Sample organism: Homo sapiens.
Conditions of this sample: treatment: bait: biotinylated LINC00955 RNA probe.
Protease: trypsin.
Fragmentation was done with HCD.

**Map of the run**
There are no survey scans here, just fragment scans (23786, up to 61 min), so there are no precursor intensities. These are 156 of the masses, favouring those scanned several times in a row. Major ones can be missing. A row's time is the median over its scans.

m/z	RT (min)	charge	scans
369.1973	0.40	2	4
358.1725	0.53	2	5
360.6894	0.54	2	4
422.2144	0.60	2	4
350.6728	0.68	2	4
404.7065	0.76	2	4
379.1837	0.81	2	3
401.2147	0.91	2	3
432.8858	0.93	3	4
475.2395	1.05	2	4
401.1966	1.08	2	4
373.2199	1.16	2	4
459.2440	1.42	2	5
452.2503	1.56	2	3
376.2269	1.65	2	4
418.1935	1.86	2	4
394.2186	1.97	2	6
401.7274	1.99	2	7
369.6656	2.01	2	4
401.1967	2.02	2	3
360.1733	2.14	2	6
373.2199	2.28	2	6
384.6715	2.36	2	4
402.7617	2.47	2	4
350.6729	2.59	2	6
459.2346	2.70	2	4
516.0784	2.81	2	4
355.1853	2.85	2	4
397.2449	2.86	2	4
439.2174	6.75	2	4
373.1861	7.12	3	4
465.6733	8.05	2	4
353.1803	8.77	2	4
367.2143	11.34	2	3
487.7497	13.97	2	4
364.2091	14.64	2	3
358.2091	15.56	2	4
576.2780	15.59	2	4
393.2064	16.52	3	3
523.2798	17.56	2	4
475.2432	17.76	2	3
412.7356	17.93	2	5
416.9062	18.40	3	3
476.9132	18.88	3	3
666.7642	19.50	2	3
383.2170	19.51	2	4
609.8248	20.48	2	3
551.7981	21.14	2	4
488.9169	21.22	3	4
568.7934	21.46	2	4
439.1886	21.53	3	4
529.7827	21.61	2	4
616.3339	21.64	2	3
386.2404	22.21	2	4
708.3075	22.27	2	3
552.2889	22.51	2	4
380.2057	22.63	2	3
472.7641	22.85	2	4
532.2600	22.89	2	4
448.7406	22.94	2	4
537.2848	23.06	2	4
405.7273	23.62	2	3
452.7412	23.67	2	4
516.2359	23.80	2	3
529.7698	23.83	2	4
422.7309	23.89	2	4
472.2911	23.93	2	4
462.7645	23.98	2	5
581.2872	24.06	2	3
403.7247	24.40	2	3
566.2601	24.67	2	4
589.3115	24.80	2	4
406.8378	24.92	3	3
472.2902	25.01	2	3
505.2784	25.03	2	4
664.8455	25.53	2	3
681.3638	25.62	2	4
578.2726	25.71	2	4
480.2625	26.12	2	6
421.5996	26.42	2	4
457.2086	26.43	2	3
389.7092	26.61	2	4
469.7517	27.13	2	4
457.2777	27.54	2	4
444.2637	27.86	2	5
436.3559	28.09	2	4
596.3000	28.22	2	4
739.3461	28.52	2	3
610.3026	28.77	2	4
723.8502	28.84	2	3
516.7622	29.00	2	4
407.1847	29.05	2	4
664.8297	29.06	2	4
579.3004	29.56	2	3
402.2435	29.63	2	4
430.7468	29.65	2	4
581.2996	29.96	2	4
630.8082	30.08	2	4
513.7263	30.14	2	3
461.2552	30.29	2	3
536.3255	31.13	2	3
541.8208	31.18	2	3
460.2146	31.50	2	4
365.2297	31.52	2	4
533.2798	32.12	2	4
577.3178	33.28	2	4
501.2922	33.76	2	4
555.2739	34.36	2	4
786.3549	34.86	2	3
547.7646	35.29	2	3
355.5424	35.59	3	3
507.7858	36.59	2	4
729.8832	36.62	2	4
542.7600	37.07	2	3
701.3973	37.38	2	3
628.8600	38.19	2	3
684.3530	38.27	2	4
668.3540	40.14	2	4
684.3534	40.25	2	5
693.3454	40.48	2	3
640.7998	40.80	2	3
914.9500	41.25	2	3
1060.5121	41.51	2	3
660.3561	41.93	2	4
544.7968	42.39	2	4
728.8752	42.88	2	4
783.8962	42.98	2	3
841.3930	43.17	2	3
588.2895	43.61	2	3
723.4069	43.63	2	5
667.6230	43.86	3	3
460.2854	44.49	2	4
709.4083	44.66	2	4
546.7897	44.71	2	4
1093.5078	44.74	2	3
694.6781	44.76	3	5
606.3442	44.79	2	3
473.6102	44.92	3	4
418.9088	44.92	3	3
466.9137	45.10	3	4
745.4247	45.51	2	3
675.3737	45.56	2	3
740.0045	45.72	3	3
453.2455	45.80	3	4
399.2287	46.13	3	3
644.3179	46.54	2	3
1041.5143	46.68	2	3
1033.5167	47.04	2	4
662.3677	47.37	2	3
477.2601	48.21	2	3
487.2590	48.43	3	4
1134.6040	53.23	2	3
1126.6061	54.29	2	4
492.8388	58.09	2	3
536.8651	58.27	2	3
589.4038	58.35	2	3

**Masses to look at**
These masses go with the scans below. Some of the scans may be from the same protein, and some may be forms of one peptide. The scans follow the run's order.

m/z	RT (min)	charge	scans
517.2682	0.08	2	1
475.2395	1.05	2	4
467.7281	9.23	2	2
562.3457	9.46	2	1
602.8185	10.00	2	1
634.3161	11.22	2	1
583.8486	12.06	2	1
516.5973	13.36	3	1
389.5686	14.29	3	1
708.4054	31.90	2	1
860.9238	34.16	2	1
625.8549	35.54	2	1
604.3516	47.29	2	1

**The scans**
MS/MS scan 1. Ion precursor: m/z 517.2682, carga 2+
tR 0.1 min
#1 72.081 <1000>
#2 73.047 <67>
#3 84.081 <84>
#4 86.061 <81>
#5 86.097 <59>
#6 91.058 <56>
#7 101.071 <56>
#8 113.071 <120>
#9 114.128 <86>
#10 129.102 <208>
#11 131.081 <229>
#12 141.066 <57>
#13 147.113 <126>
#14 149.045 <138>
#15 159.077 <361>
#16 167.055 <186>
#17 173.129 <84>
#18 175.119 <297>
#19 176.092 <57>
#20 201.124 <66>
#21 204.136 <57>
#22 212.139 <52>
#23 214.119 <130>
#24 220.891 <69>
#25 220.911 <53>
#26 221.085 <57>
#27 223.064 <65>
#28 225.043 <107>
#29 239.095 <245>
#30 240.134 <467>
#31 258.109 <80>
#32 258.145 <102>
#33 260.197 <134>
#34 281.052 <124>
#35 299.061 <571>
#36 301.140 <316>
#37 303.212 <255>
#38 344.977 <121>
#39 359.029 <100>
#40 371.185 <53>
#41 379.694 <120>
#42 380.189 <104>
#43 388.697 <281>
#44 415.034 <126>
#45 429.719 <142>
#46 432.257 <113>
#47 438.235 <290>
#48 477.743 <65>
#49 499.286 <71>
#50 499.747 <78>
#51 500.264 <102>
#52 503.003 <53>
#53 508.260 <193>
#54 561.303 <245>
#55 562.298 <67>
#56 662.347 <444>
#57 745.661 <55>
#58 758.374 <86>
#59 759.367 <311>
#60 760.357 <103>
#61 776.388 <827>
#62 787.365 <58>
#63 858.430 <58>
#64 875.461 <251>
Best candidate: GTVNTEEKR
Probability: 99%
Source protein: RNA-binding protein 25 (RBM25, P49756)
Marked peaks: 175.12 (y1 +R), 303.21 (y2 +K), 432.26 (y3 +E), 561.30 (y4 +E), 662.35 (y5 +T), 776.39 (y6 +N), 388.70 (y6^2+), 875.46 (y7 +V), 438.24 (y7^2+), 159.08 (b2 +GT), 258.15 (b3 +V), 758.37 (y6-H2O), 759.37 (y6-NH3), 379.69 (y6-H2O^2+), 380.19 (y6-NH3^2+), 858.43 (y7-NH3), 429.72 (y7-NH3^2+), 141.07 (b2-H2O), 240.13 (b3-H2O), 131.08 (a2), 508.26 (parent-H2O^2+), 173.13 (TV-CO internal), 201.12 (TV internal), 214.12 (VN internal), 72.08 (V immonium), 84.08 (K-NH3 immonium)

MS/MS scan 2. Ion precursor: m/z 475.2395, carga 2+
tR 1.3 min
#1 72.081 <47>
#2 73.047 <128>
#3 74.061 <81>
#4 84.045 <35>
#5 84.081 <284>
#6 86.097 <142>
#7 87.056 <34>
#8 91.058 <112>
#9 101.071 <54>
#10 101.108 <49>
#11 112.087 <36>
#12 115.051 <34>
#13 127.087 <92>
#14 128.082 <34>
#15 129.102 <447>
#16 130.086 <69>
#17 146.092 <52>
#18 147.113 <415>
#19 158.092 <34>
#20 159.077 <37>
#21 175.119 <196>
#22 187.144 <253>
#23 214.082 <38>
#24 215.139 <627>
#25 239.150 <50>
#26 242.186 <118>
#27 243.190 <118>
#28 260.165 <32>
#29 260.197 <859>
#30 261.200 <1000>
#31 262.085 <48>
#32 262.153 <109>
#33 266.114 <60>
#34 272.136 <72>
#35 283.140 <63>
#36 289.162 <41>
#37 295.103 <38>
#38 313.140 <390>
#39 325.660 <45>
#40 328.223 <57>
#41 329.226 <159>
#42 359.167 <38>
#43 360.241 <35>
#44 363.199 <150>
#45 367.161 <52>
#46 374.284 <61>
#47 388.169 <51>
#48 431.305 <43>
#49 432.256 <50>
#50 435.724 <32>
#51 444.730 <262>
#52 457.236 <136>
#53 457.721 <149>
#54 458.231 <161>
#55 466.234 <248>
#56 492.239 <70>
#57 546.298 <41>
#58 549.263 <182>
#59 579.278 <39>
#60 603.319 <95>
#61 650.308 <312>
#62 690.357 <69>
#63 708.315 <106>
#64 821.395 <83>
Best candidate: QK[Carbamyl]TGETSR
Probability: 85%
Alternatives: [Carbamyl]-QKTGETSR (5%)
Localization is not certain.
Source protein: Activated RNA polymerase II transcriptional coactivator p15 (SUB1, P53999)
Marked peaks, assuming the first: 175.12 (y1 +R), 262.15 (y2 +S), 363.20 (y3 +T), 492.24 (y4 +E), 549.26 (y5 +G), 650.31 (y6 +T), 325.66 (y6^2+), 821.40 (y7 +K[Carbamyl]), 458.23 (b4), 158.09 (y1-NH3), 283.14 (b2-NH3), 101.07 (a1), 466.23 (parent-H2O^2+), 74.06 (T immonium), 84.05 (E-H2O immonium), 112.09 (R-NH3 immonium)

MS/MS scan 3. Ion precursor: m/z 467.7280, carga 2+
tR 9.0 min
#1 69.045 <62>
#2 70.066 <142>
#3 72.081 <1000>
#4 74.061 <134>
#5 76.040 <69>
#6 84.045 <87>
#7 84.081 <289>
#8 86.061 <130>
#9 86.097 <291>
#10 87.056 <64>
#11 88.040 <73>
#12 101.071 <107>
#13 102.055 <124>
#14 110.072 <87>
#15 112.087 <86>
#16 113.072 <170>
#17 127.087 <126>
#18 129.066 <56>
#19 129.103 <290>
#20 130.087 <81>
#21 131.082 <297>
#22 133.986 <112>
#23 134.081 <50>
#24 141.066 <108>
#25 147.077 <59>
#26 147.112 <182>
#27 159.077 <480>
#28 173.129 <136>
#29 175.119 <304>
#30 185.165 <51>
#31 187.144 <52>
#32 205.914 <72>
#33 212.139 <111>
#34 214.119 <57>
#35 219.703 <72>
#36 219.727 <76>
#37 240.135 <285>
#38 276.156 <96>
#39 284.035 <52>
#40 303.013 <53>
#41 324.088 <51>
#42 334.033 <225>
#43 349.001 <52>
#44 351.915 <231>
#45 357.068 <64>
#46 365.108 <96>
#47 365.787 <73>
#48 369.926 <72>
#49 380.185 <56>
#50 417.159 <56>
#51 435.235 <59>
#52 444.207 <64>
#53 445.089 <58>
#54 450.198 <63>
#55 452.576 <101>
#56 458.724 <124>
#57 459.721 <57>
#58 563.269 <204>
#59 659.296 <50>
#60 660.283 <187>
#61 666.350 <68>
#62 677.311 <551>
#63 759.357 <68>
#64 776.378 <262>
Against scan 1, the neutral mass is about 99.08 Da lighter. Recurring here: scan 1's b2. Moved by the same mass: scan 1's y5 to 563.27 (y4 here), y6 to 677.31 (y5 here), y7 to 776.38 (y6 here).
Best candidate: GTVNTE[Carbamidomethyl]EK
Probability: 65%
Alternatives: GTVNTEE[Carbamidomethyl]K (10%); other (25%)
Localization is not certain.
Source protein: RNA-binding protein 25 (RBM25, P49756), if the peptide is right
Marked peaks, assuming the first: 147.11 (y1 +K), 276.16 (y2 +E), 563.27 (y4 +TE[Carbamidomethyl]), 677.31 (y5 +N), 776.38 (y6 +V), 159.08 (b2 +GT), 659.30 (b6), 129.10 (y1-H2O), 130.09 (y1-NH3), 444.21 (y3-H2O), 660.28 (y5-NH3), 759.36 (y6-NH3), 380.19 (y6-NH3^2+), 141.07 (b2-H2O), 240.14 (b3-H2O), 131.08 (a2), 458.72 (parent-H2O^2+), 214.12 (VN internal), 417.16 (TE[Carbamidomethyl]E internal), 72.08 (V immonium), 74.06 (T immonium), 84.05 (E-H2O immonium), 84.08 (K-NH3 immonium), 87.06 (N immonium), 102.06 (E immonium)

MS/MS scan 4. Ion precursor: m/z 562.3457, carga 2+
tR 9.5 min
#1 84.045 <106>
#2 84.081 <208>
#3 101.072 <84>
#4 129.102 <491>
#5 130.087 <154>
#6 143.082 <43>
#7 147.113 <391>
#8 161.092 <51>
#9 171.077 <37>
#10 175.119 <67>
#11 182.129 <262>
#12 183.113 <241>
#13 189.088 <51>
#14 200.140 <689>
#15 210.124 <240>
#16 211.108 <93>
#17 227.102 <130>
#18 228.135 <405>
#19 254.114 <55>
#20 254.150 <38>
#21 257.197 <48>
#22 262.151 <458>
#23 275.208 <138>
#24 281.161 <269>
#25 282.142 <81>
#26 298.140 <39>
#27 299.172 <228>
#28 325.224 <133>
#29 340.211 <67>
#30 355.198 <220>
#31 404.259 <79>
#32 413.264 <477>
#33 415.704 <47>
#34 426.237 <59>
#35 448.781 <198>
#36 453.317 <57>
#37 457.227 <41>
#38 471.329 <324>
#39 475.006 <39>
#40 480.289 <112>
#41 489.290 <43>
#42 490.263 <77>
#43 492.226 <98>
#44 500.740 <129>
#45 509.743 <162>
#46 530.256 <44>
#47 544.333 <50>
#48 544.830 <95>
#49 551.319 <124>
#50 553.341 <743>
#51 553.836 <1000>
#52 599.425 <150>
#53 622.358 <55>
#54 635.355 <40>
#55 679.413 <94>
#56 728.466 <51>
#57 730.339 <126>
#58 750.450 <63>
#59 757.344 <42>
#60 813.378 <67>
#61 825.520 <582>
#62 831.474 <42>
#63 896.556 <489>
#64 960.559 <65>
Best candidate: QVAPEKPVKK
Probability: 99%
Source protein: Activated RNA polymerase II transcriptional coactivator p15 (SUB1, P53999)
Marked peaks: 147.11 (y1 +K), 275.21 (y2 +K), 471.33 (y4 +PV), 599.43 (y5 +K), 728.47 (y6 +E), 825.52 (y7 +P), 413.26 (y7^2+), 896.56 (y8 +A), 448.78 (y8^2+), 228.14 (b2 +QV), 299.17 (b3 +A), 489.29 (b9^2+), 129.10 (y1-H2O), 130.09 (y1-NH3), 257.20 (y2-H2O), 453.32 (y4-H2O), 404.26 (y7-H2O^2+), 210.12 (b2-H2O), 211.11 (b2-NH3), 281.16 (b3-H2O), 282.14 (b3-NH3), 635.36 (b6-H2O), 831.47 (b8-H2O), 960.56 (b9-NH3), 480.29 (b9-H2O^2+), 101.07 (a1), 200.14 (a2), 553.34 (parent-H2O^2+), 553.84 (parent-NH3^2+), 227.10 (PE internal), 298.14 (APE internal), 325.22 (KPV internal), 355.20 (PEK internal), 426.24 (APEK internal), 551.32 (PEKPV internal), 679.41 (PEKPVK internal), 84.05 (E-H2O immonium), 84.08 (K-NH3 immonium)

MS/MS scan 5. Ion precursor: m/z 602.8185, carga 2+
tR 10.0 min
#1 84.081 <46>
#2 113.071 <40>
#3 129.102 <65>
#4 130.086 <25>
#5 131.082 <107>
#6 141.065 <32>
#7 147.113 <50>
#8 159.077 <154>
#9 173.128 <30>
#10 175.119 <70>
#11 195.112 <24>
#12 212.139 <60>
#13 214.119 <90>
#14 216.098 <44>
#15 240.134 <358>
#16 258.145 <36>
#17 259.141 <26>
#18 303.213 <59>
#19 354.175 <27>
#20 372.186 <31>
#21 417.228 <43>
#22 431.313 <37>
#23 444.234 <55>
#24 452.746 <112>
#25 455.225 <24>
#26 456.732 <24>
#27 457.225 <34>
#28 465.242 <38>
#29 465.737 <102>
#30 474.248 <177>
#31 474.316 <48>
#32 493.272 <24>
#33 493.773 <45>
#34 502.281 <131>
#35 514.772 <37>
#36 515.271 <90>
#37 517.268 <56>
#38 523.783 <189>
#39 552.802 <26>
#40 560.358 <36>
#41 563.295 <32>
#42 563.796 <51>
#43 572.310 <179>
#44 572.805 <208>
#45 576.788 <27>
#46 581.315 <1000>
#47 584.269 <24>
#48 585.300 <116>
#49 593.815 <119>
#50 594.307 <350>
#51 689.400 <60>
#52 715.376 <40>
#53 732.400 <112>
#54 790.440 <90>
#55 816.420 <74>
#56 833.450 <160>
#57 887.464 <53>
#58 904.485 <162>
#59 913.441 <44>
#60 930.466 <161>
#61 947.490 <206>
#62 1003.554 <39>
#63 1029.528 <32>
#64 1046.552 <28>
Compared with scan 1, the neutral mass is about 171.10 Da heavier. Recurring here: scan 1's b2 and b3. Shifted by that mass, divided by the ion's charge: that scan's y2 to 474.32 (y3 here), y4 to 732.40 (y5 here), y5 to 833.45 (y6 here), y6 to 947.49 (y7 here), y6^2+ to 474.25 (y7^2+ here).
Best candidate: GTVNTEEK[Carbamyl]RK
Probability: 90%
Source protein: RNA-binding protein 25 (RBM25, P49756)
Marked peaks: 147.11 (y1 +K), 303.21 (y2 +R), 474.32 (y3 +K[Carbamyl]), 732.40 (y5 +EE), 833.45 (y6 +T), 417.23 (y6^2+), 947.49 (y7 +N), 474.25 (y7^2+), 1046.55 (y8 +V), 523.78 (y8^2+), 159.08 (b2 +GT), 258.15 (b3 +V), 372.19 (b4 +N), 129.10 (y1-H2O), 130.09 (y1-NH3), 715.38 (y5-NH3), 816.42 (y6-NH3), 930.47 (y7-NH3), 465.24 (y7-H2O^2+), 465.74 (y7-NH3^2+), 1029.53 (y8-NH3), 514.77 (y8-H2O^2+), 515.27 (y8-NH3^2+), 141.07 (b2-H2O), 240.13 (b3-H2O), 354.18 (b4-H2O), 455.23 (b5-H2O), 584.27 (b6-H2O), 131.08 (a2), 593.82 (parent-H2O^2+), 594.31 (parent-NH3^2+), 214.12 (VN internal), 216.10 (NT internal), 84.08 (K-NH3 immonium)

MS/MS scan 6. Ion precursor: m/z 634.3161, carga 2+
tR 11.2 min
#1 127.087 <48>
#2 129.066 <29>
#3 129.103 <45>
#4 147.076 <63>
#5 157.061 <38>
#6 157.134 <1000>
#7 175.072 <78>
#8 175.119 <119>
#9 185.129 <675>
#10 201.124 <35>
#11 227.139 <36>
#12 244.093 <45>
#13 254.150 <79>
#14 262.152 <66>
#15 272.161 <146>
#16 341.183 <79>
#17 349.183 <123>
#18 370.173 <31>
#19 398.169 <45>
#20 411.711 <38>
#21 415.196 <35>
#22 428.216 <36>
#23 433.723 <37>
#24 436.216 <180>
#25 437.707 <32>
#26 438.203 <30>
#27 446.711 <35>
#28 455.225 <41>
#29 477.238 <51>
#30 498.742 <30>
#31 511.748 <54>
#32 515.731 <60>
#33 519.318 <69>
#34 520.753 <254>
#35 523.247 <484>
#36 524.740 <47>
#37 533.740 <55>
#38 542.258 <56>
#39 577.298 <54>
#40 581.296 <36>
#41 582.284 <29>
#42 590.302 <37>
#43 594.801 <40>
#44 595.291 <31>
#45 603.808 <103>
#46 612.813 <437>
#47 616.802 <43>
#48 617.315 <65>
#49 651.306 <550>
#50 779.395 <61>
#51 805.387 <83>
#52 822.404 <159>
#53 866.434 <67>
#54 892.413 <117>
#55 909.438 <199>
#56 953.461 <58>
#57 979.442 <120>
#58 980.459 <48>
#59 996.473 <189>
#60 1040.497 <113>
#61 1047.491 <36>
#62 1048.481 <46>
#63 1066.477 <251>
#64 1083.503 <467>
Best candidate: ALSSSK[Carbamyl]QSSSSR
Probability: 90%
Source protein: Activated RNA polymerase II transcriptional coactivator p15 (SUB1, P53999)
Marked peaks: 175.12 (y1 +R), 262.15 (y2 +S), 349.18 (y3 +S), 436.22 (y4 +S), 523.25 (y5 +S), 651.31 (y6 +Q), 822.40 (y7 +K[Carbamyl]), 411.71 (y7^2+), 909.44 (y8 +S), 455.23 (y8^2+), 996.47 (y9 +S), 498.74 (y9^2+), 1083.50 (y10 +S), 542.26 (y10^2+), 185.13 (b2 +AL), 272.16 (b3 +S), 805.39 (y7-NH3), 892.41 (y8-NH3), 446.71 (y8-NH3^2+), 979.44 (y9-NH3), 1066.48 (y10-NH3), 533.74 (y10-NH3^2+), 254.15 (b3-H2O), 341.18 (b4-H2O), 428.22 (b5-H2O), 157.13 (a2), 147.08 (SS-CO internal), 157.06 (SS-H2O internal), 175.07 (SS internal), 201.12 (LS internal)

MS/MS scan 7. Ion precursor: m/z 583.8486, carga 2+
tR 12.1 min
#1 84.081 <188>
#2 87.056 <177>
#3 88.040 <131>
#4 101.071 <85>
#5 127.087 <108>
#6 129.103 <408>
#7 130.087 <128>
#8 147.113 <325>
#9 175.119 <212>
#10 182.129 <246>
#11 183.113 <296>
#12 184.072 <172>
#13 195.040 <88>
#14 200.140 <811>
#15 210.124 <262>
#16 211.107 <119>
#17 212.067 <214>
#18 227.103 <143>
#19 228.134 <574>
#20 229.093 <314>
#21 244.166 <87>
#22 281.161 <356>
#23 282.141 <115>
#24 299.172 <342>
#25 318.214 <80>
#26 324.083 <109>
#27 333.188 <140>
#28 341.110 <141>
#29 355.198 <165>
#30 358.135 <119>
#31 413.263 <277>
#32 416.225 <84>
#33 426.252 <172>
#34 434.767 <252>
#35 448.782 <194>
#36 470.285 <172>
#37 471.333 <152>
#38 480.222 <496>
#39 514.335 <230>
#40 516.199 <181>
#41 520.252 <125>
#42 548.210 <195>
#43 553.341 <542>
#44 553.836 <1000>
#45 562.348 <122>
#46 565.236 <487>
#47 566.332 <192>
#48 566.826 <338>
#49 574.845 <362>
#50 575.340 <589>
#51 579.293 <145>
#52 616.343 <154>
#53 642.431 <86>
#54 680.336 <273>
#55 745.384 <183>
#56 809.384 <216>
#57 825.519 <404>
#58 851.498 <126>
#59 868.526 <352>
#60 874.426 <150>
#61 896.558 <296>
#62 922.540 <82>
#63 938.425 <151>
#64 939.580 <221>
Against scan 4, this peptide measures about 43.01 Da heavier. The peaks in common include that scan's b2, b3 and y1. Shifted by that mass, divided by the ion's charge: scan 4's y2 to 318.21, y4 to 514.34, y5 to 642.43, y7 to 868.53, y7^2+ to 434.77.
Best candidate: QVAPEKPVK[Carbamyl]K
Probability: 90%
Source protein: Activated RNA polymerase II transcriptional coactivator p15 (SUB1, P53999)
Marked peaks: 147.11 (y1 +K), 318.21 (y2 +K[Carbamyl]), 514.34 (y4 +PV), 642.43 (y5 +K), 868.53 (y7 +PE), 434.77 (y7^2+), 470.29 (y8^2+ +A), 228.13 (b2 +QV), 299.17 (b3 +A), 129.10 (y1-H2O), 130.09 (y1-NH3), 851.50 (y7-NH3), 426.25 (y7-NH3^2+), 922.54 (y8-NH3), 210.12 (b2-H2O), 211.11 (b2-NH3), 281.16 (b3-H2O), 282.14 (b3-NH3), 101.07 (a1), 200.14 (a2), 574.85 (parent-H2O^2+), 575.34 (parent-NH3^2+), 355.20 (PEK internal), 84.08 (K-NH3 immonium)

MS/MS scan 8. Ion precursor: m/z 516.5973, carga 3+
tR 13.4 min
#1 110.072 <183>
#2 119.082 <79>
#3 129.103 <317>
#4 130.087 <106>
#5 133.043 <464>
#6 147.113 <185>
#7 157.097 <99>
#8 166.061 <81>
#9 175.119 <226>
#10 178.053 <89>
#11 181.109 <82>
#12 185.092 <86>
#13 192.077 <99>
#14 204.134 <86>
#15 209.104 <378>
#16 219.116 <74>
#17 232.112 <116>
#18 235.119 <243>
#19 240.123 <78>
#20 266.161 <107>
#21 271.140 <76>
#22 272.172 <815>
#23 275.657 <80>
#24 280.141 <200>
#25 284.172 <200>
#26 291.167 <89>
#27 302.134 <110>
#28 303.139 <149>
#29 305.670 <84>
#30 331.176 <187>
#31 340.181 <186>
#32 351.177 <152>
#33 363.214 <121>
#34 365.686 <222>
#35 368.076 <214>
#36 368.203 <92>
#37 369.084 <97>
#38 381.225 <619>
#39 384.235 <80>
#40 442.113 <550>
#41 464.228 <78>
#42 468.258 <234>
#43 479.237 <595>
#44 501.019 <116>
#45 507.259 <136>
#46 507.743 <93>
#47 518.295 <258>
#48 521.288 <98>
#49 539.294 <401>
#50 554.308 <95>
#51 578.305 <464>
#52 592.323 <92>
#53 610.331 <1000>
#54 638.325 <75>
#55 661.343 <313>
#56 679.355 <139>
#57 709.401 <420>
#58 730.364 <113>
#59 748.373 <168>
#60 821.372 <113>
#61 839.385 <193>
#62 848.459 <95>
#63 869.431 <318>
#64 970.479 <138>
Best candidate: AHAAQVTC[Carbamidomethyl]VAASPHK
Probability: 99%
Source protein: Methylosome protein WDR77 (WDR77, Q9BQA1)
Marked peaks: 147.11 (y1 +K), 284.17 (y2 +H), 381.23 (y3 +P), 468.26 (y4 +S), 539.29 (y5 +A), 610.33 (y6 +A), 305.67 (y6^2+), 709.40 (y7 +V), 869.43 (y8 +C[Carbamidomethyl]), 970.48 (y9 +T), 209.10 (b2 +AH), 280.14 (b3 +A), 351.18 (b4 +A), 479.24 (b5 +Q), 240.12 (b5^2+), 578.31 (b6 +V), 679.36 (b7 +T), 340.18 (b7^2+), 839.39 (b8 +C[Carbamidomethyl]), 129.10 (y1-H2O), 130.09 (y1-NH3), 266.16 (y2-H2O), 363.21 (y3-H2O), 521.29 (y5-H2O), 592.32 (y6-H2O), 730.36 (y14-NH3^2+), 661.34 (b7-H2O), 331.18 (b7-H2O^2+), 821.37 (b8-H2O), 181.11 (a2), 157.10 (SP-CO internal), 185.09 (SP internal), 235.12 (PH internal), 271.14 (AAQ internal), 110.07 (H immonium), 133.04 (C(cam) immonium)

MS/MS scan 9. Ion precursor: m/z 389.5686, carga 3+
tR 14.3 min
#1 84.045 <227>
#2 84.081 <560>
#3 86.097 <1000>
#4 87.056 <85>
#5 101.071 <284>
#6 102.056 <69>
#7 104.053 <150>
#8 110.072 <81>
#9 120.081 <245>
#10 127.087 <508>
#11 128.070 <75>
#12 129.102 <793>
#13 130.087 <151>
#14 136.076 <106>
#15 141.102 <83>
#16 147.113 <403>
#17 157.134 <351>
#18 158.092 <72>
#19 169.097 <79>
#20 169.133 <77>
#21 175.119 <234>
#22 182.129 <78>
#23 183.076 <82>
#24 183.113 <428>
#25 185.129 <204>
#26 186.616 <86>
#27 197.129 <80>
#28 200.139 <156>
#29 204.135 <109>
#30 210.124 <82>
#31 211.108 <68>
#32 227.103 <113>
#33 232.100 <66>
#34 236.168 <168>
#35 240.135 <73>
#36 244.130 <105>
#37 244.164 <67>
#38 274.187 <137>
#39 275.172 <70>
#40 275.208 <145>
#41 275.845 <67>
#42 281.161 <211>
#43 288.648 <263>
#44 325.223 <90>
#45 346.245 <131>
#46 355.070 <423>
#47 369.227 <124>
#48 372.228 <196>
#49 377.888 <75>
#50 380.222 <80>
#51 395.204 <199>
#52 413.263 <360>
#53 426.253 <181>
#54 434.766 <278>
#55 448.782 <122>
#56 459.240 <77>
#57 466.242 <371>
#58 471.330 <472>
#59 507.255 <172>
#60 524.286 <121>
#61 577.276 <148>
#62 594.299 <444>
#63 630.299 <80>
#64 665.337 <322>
Best candidate: QVAPEK[Carbamyl]PVKK
Probability: 40%
Alternatives: other (60%)
Source protein: Activated RNA polymerase II transcriptional coactivator p15 (SUB1, P53999), if the peptide is right
Marked peaks: 147.11 (y1 +K), 275.21 (y2 +K), 471.33 (y4 +PV), 236.17 (y4^2+), 434.77 (y7^2+ +PEK[Carbamyl]), 129.10 (y1-H2O), 130.09 (y1-NH3), 426.25 (y7-NH3^2+), 210.12 (b2-H2O), 211.11 (b2-NH3), 281.16 (b3-H2O), 507.26 (b5-H2O), 101.07 (a1), 200.14 (a2), 325.22 (PVK internal), 84.05 (E-H2O immonium), 84.08 (K-NH3 immonium), 102.06 (E immonium)

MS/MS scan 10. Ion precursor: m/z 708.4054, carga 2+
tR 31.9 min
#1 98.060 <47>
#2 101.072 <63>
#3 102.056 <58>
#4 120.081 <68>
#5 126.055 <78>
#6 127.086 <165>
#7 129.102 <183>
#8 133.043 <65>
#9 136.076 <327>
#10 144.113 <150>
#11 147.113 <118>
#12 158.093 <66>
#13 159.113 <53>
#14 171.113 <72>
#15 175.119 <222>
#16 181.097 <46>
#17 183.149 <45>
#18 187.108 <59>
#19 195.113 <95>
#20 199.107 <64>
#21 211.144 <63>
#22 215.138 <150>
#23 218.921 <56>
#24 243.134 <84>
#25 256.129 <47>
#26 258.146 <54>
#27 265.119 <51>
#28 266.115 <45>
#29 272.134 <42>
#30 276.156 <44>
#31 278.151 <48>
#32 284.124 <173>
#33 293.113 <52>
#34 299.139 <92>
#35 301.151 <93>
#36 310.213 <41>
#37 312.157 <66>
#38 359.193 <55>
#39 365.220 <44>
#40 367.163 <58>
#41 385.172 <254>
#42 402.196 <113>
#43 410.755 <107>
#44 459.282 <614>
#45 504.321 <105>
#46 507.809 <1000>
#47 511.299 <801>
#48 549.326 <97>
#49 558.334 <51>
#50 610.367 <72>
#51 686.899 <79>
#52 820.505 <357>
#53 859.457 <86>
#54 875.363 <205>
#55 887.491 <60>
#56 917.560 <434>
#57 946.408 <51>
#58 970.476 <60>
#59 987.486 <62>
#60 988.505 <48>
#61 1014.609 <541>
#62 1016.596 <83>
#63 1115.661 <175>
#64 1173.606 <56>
Best candidate: K[Carbamyl]ETPPPLVPPAAR
Probability: 80%
Alternatives: other (20%)
Source protein: Methylosome protein WDR77 (WDR77, Q9BQA1), if the peptide is right
Marked peaks: 175.12 (y1 +R), 511.30 (y5), 610.37 (y6 +V), 820.51 (y8 +PL), 410.76 (y8^2+), 917.56 (y9 +P), 459.28 (y9^2+), 1014.61 (y10 +P), 507.81 (y10^2+), 1115.66 (y11 +T), 558.33 (y11^2+), 301.15 (b2 +K[Carbamyl]E), 402.20 (b3 +T), 158.09 (y1-NH3), 549.33 (y11-H2O^2+), 284.12 (b2-NH3), 385.17 (b3-NH3), 887.49 (b8-H2O), 144.11 (a1), 171.11 (TP-CO internal), 181.10 (TP-H2O internal), 183.15 (PL-CO internal), 195.11 (PP internal), 199.11 (TP internal), 211.14 (PL internal), 310.21 (PLV internal), 365.22 (VPPA internal), 504.32 (PPPLV internal), 102.06 (E immonium)

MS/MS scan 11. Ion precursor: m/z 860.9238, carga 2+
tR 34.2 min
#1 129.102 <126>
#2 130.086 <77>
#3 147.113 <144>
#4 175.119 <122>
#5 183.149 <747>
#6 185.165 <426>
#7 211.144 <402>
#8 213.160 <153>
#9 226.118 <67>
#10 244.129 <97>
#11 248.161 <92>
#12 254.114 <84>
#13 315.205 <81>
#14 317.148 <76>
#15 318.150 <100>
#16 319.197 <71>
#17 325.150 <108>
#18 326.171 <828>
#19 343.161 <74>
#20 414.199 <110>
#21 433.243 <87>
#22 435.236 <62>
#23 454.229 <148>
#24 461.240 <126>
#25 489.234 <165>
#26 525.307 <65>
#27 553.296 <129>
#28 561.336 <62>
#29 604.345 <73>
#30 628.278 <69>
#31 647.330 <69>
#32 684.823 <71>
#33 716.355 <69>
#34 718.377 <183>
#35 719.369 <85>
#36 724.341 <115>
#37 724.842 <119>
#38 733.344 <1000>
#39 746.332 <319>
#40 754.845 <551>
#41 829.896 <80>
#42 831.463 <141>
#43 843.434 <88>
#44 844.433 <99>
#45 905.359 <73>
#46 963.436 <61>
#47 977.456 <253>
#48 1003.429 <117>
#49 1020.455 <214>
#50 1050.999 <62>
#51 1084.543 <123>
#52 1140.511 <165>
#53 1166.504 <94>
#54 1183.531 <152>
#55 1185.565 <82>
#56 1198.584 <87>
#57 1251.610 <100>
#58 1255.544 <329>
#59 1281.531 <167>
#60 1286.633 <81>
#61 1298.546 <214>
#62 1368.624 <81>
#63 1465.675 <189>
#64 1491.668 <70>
Best candidate: unknown

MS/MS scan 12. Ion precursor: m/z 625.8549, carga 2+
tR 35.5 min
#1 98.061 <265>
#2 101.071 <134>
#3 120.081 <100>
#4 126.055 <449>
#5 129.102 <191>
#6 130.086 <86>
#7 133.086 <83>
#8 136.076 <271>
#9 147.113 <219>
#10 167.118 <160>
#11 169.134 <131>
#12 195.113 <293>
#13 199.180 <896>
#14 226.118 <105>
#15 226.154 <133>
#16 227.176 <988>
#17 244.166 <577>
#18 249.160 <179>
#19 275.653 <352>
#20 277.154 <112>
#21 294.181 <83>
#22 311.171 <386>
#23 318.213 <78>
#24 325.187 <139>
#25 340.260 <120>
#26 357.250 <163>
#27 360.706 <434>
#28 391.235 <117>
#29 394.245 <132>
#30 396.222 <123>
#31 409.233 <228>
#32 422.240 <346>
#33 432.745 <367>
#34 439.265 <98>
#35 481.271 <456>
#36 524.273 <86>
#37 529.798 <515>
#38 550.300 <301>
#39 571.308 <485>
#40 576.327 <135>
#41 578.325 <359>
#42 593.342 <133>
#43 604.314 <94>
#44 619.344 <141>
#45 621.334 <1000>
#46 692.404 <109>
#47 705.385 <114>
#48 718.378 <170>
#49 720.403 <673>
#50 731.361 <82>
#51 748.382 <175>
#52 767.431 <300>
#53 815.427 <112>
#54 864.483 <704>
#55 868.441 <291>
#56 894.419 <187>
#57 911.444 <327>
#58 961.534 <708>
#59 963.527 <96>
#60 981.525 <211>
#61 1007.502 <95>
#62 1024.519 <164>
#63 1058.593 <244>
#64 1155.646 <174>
Best candidate: LLIYETEAK[Carbamyl]K
Probability: 90%
Source protein: RNA-binding protein 25 (RBM25, P49756)
Marked peaks: 147.11 (y1 +K), 318.21 (y2 +K[Carbamyl]), 619.34 (y5 +TEA), 748.38 (y6 +E), 911.44 (y7 +Y), 1024.52 (y8 +I), 227.18 (b2 +LL), 340.26 (b3 +I), 129.10 (y1-H2O), 130.09 (y1-NH3), 731.36 (y6-NH3), 894.42 (y7-NH3), 1007.50 (y8-NH3), 199.18 (a2), 136.08 (Y immonium)

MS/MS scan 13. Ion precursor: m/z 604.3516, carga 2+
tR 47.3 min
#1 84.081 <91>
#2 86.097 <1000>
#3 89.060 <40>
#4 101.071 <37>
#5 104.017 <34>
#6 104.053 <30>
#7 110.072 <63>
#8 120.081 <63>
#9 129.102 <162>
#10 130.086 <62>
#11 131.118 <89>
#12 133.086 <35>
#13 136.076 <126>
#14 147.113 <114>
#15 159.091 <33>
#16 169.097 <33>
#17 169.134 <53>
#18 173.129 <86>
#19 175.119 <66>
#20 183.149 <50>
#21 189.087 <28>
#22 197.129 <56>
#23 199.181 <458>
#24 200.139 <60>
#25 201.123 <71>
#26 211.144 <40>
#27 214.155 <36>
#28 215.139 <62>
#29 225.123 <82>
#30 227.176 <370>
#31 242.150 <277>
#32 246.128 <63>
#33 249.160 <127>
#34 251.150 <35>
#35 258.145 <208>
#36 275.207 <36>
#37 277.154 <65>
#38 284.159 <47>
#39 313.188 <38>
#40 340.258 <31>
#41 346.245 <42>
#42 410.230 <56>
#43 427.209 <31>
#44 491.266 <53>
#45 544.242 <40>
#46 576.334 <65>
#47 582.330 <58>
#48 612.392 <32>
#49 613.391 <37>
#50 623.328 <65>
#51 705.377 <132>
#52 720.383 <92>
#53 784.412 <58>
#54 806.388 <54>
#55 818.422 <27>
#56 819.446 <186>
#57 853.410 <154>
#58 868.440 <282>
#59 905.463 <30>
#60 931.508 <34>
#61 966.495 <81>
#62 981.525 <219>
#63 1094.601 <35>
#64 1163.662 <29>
Against scan 12, this peptide measures about 43.01 Da lighter. Recurring here: that scan's b2, b3 and y1. Shifted by that mass: scan 12's y2 to 275.21, y5 to 576.33, y6 to 705.38, y7 to 868.44, y8 to 981.53.
Best candidate: LLIYETEAKK
Probability: 99%
Source protein: RNA-binding protein 25 (RBM25, P49756)
Marked peaks: 147.11 (y1 +K), 275.21 (y2 +K), 346.25 (y3 +A), 576.33 (y5 +TE), 705.38 (y6 +E), 868.44 (y7 +Y), 981.53 (y8 +I), 491.27 (y8^2+), 1094.60 (y9 +L), 227.18 (b2 +LL), 340.26 (b3 +I), 129.10 (y1-H2O), 130.09 (y1-NH3), 199.18 (a2), 200.14 (AK internal), 249.16 (IY-CO internal), 277.15 (IY internal), 84.08 (K-NH3 immonium), 86.10 (L/I immonium), 136.08 (Y immonium)

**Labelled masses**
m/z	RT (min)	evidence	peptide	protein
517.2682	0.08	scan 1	GTVNTEEKR	RBM25
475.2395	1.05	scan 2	QK[Carbamyl]TGETSR (site uncertain)	SUB1
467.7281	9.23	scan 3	GTVNTE[Carbamidomethyl]EK (uncertain)	RBM25, if the peptide is right
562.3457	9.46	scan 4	QVAPEKPVKK	SUB1
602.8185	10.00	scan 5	GTVNTEEK[Carbamyl]RK	RBM25
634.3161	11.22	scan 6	ALSSSK[Carbamyl]QSSSSR	SUB1
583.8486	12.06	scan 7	QVAPEKPVK[Carbamyl]K	SUB1
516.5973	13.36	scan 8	AHAAQVTC[Carbamidomethyl]VAASPHK	WDR77
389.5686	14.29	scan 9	QVAPEK[Carbamyl]PVKK (only a guess)	SUB1, if the peptide is right
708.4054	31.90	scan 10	K[Carbamyl]ETPPPLVPPAAR (uncertain)	WDR77, if the peptide is right
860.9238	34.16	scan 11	no label	-
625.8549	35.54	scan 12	LLIYETEAK[Carbamyl]K	RBM25
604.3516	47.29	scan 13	LLIYETEAKK	RBM25

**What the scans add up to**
- Scans 1, 5, 12 and 13: 3 peptides of RNA-binding protein 25 (RBM25, P49756). These scans cover residues 727-736 and 829-838 of its 843 residues. Scan 3 may belong here too.
- Scans 2, 4, 6 and 7: 3 peptides of Activated RNA polymerase II transcriptional coactivator p15 (SUB1, P53999). These scans cover residues 30-59 of its 127 residues. Scan 9 may belong here too.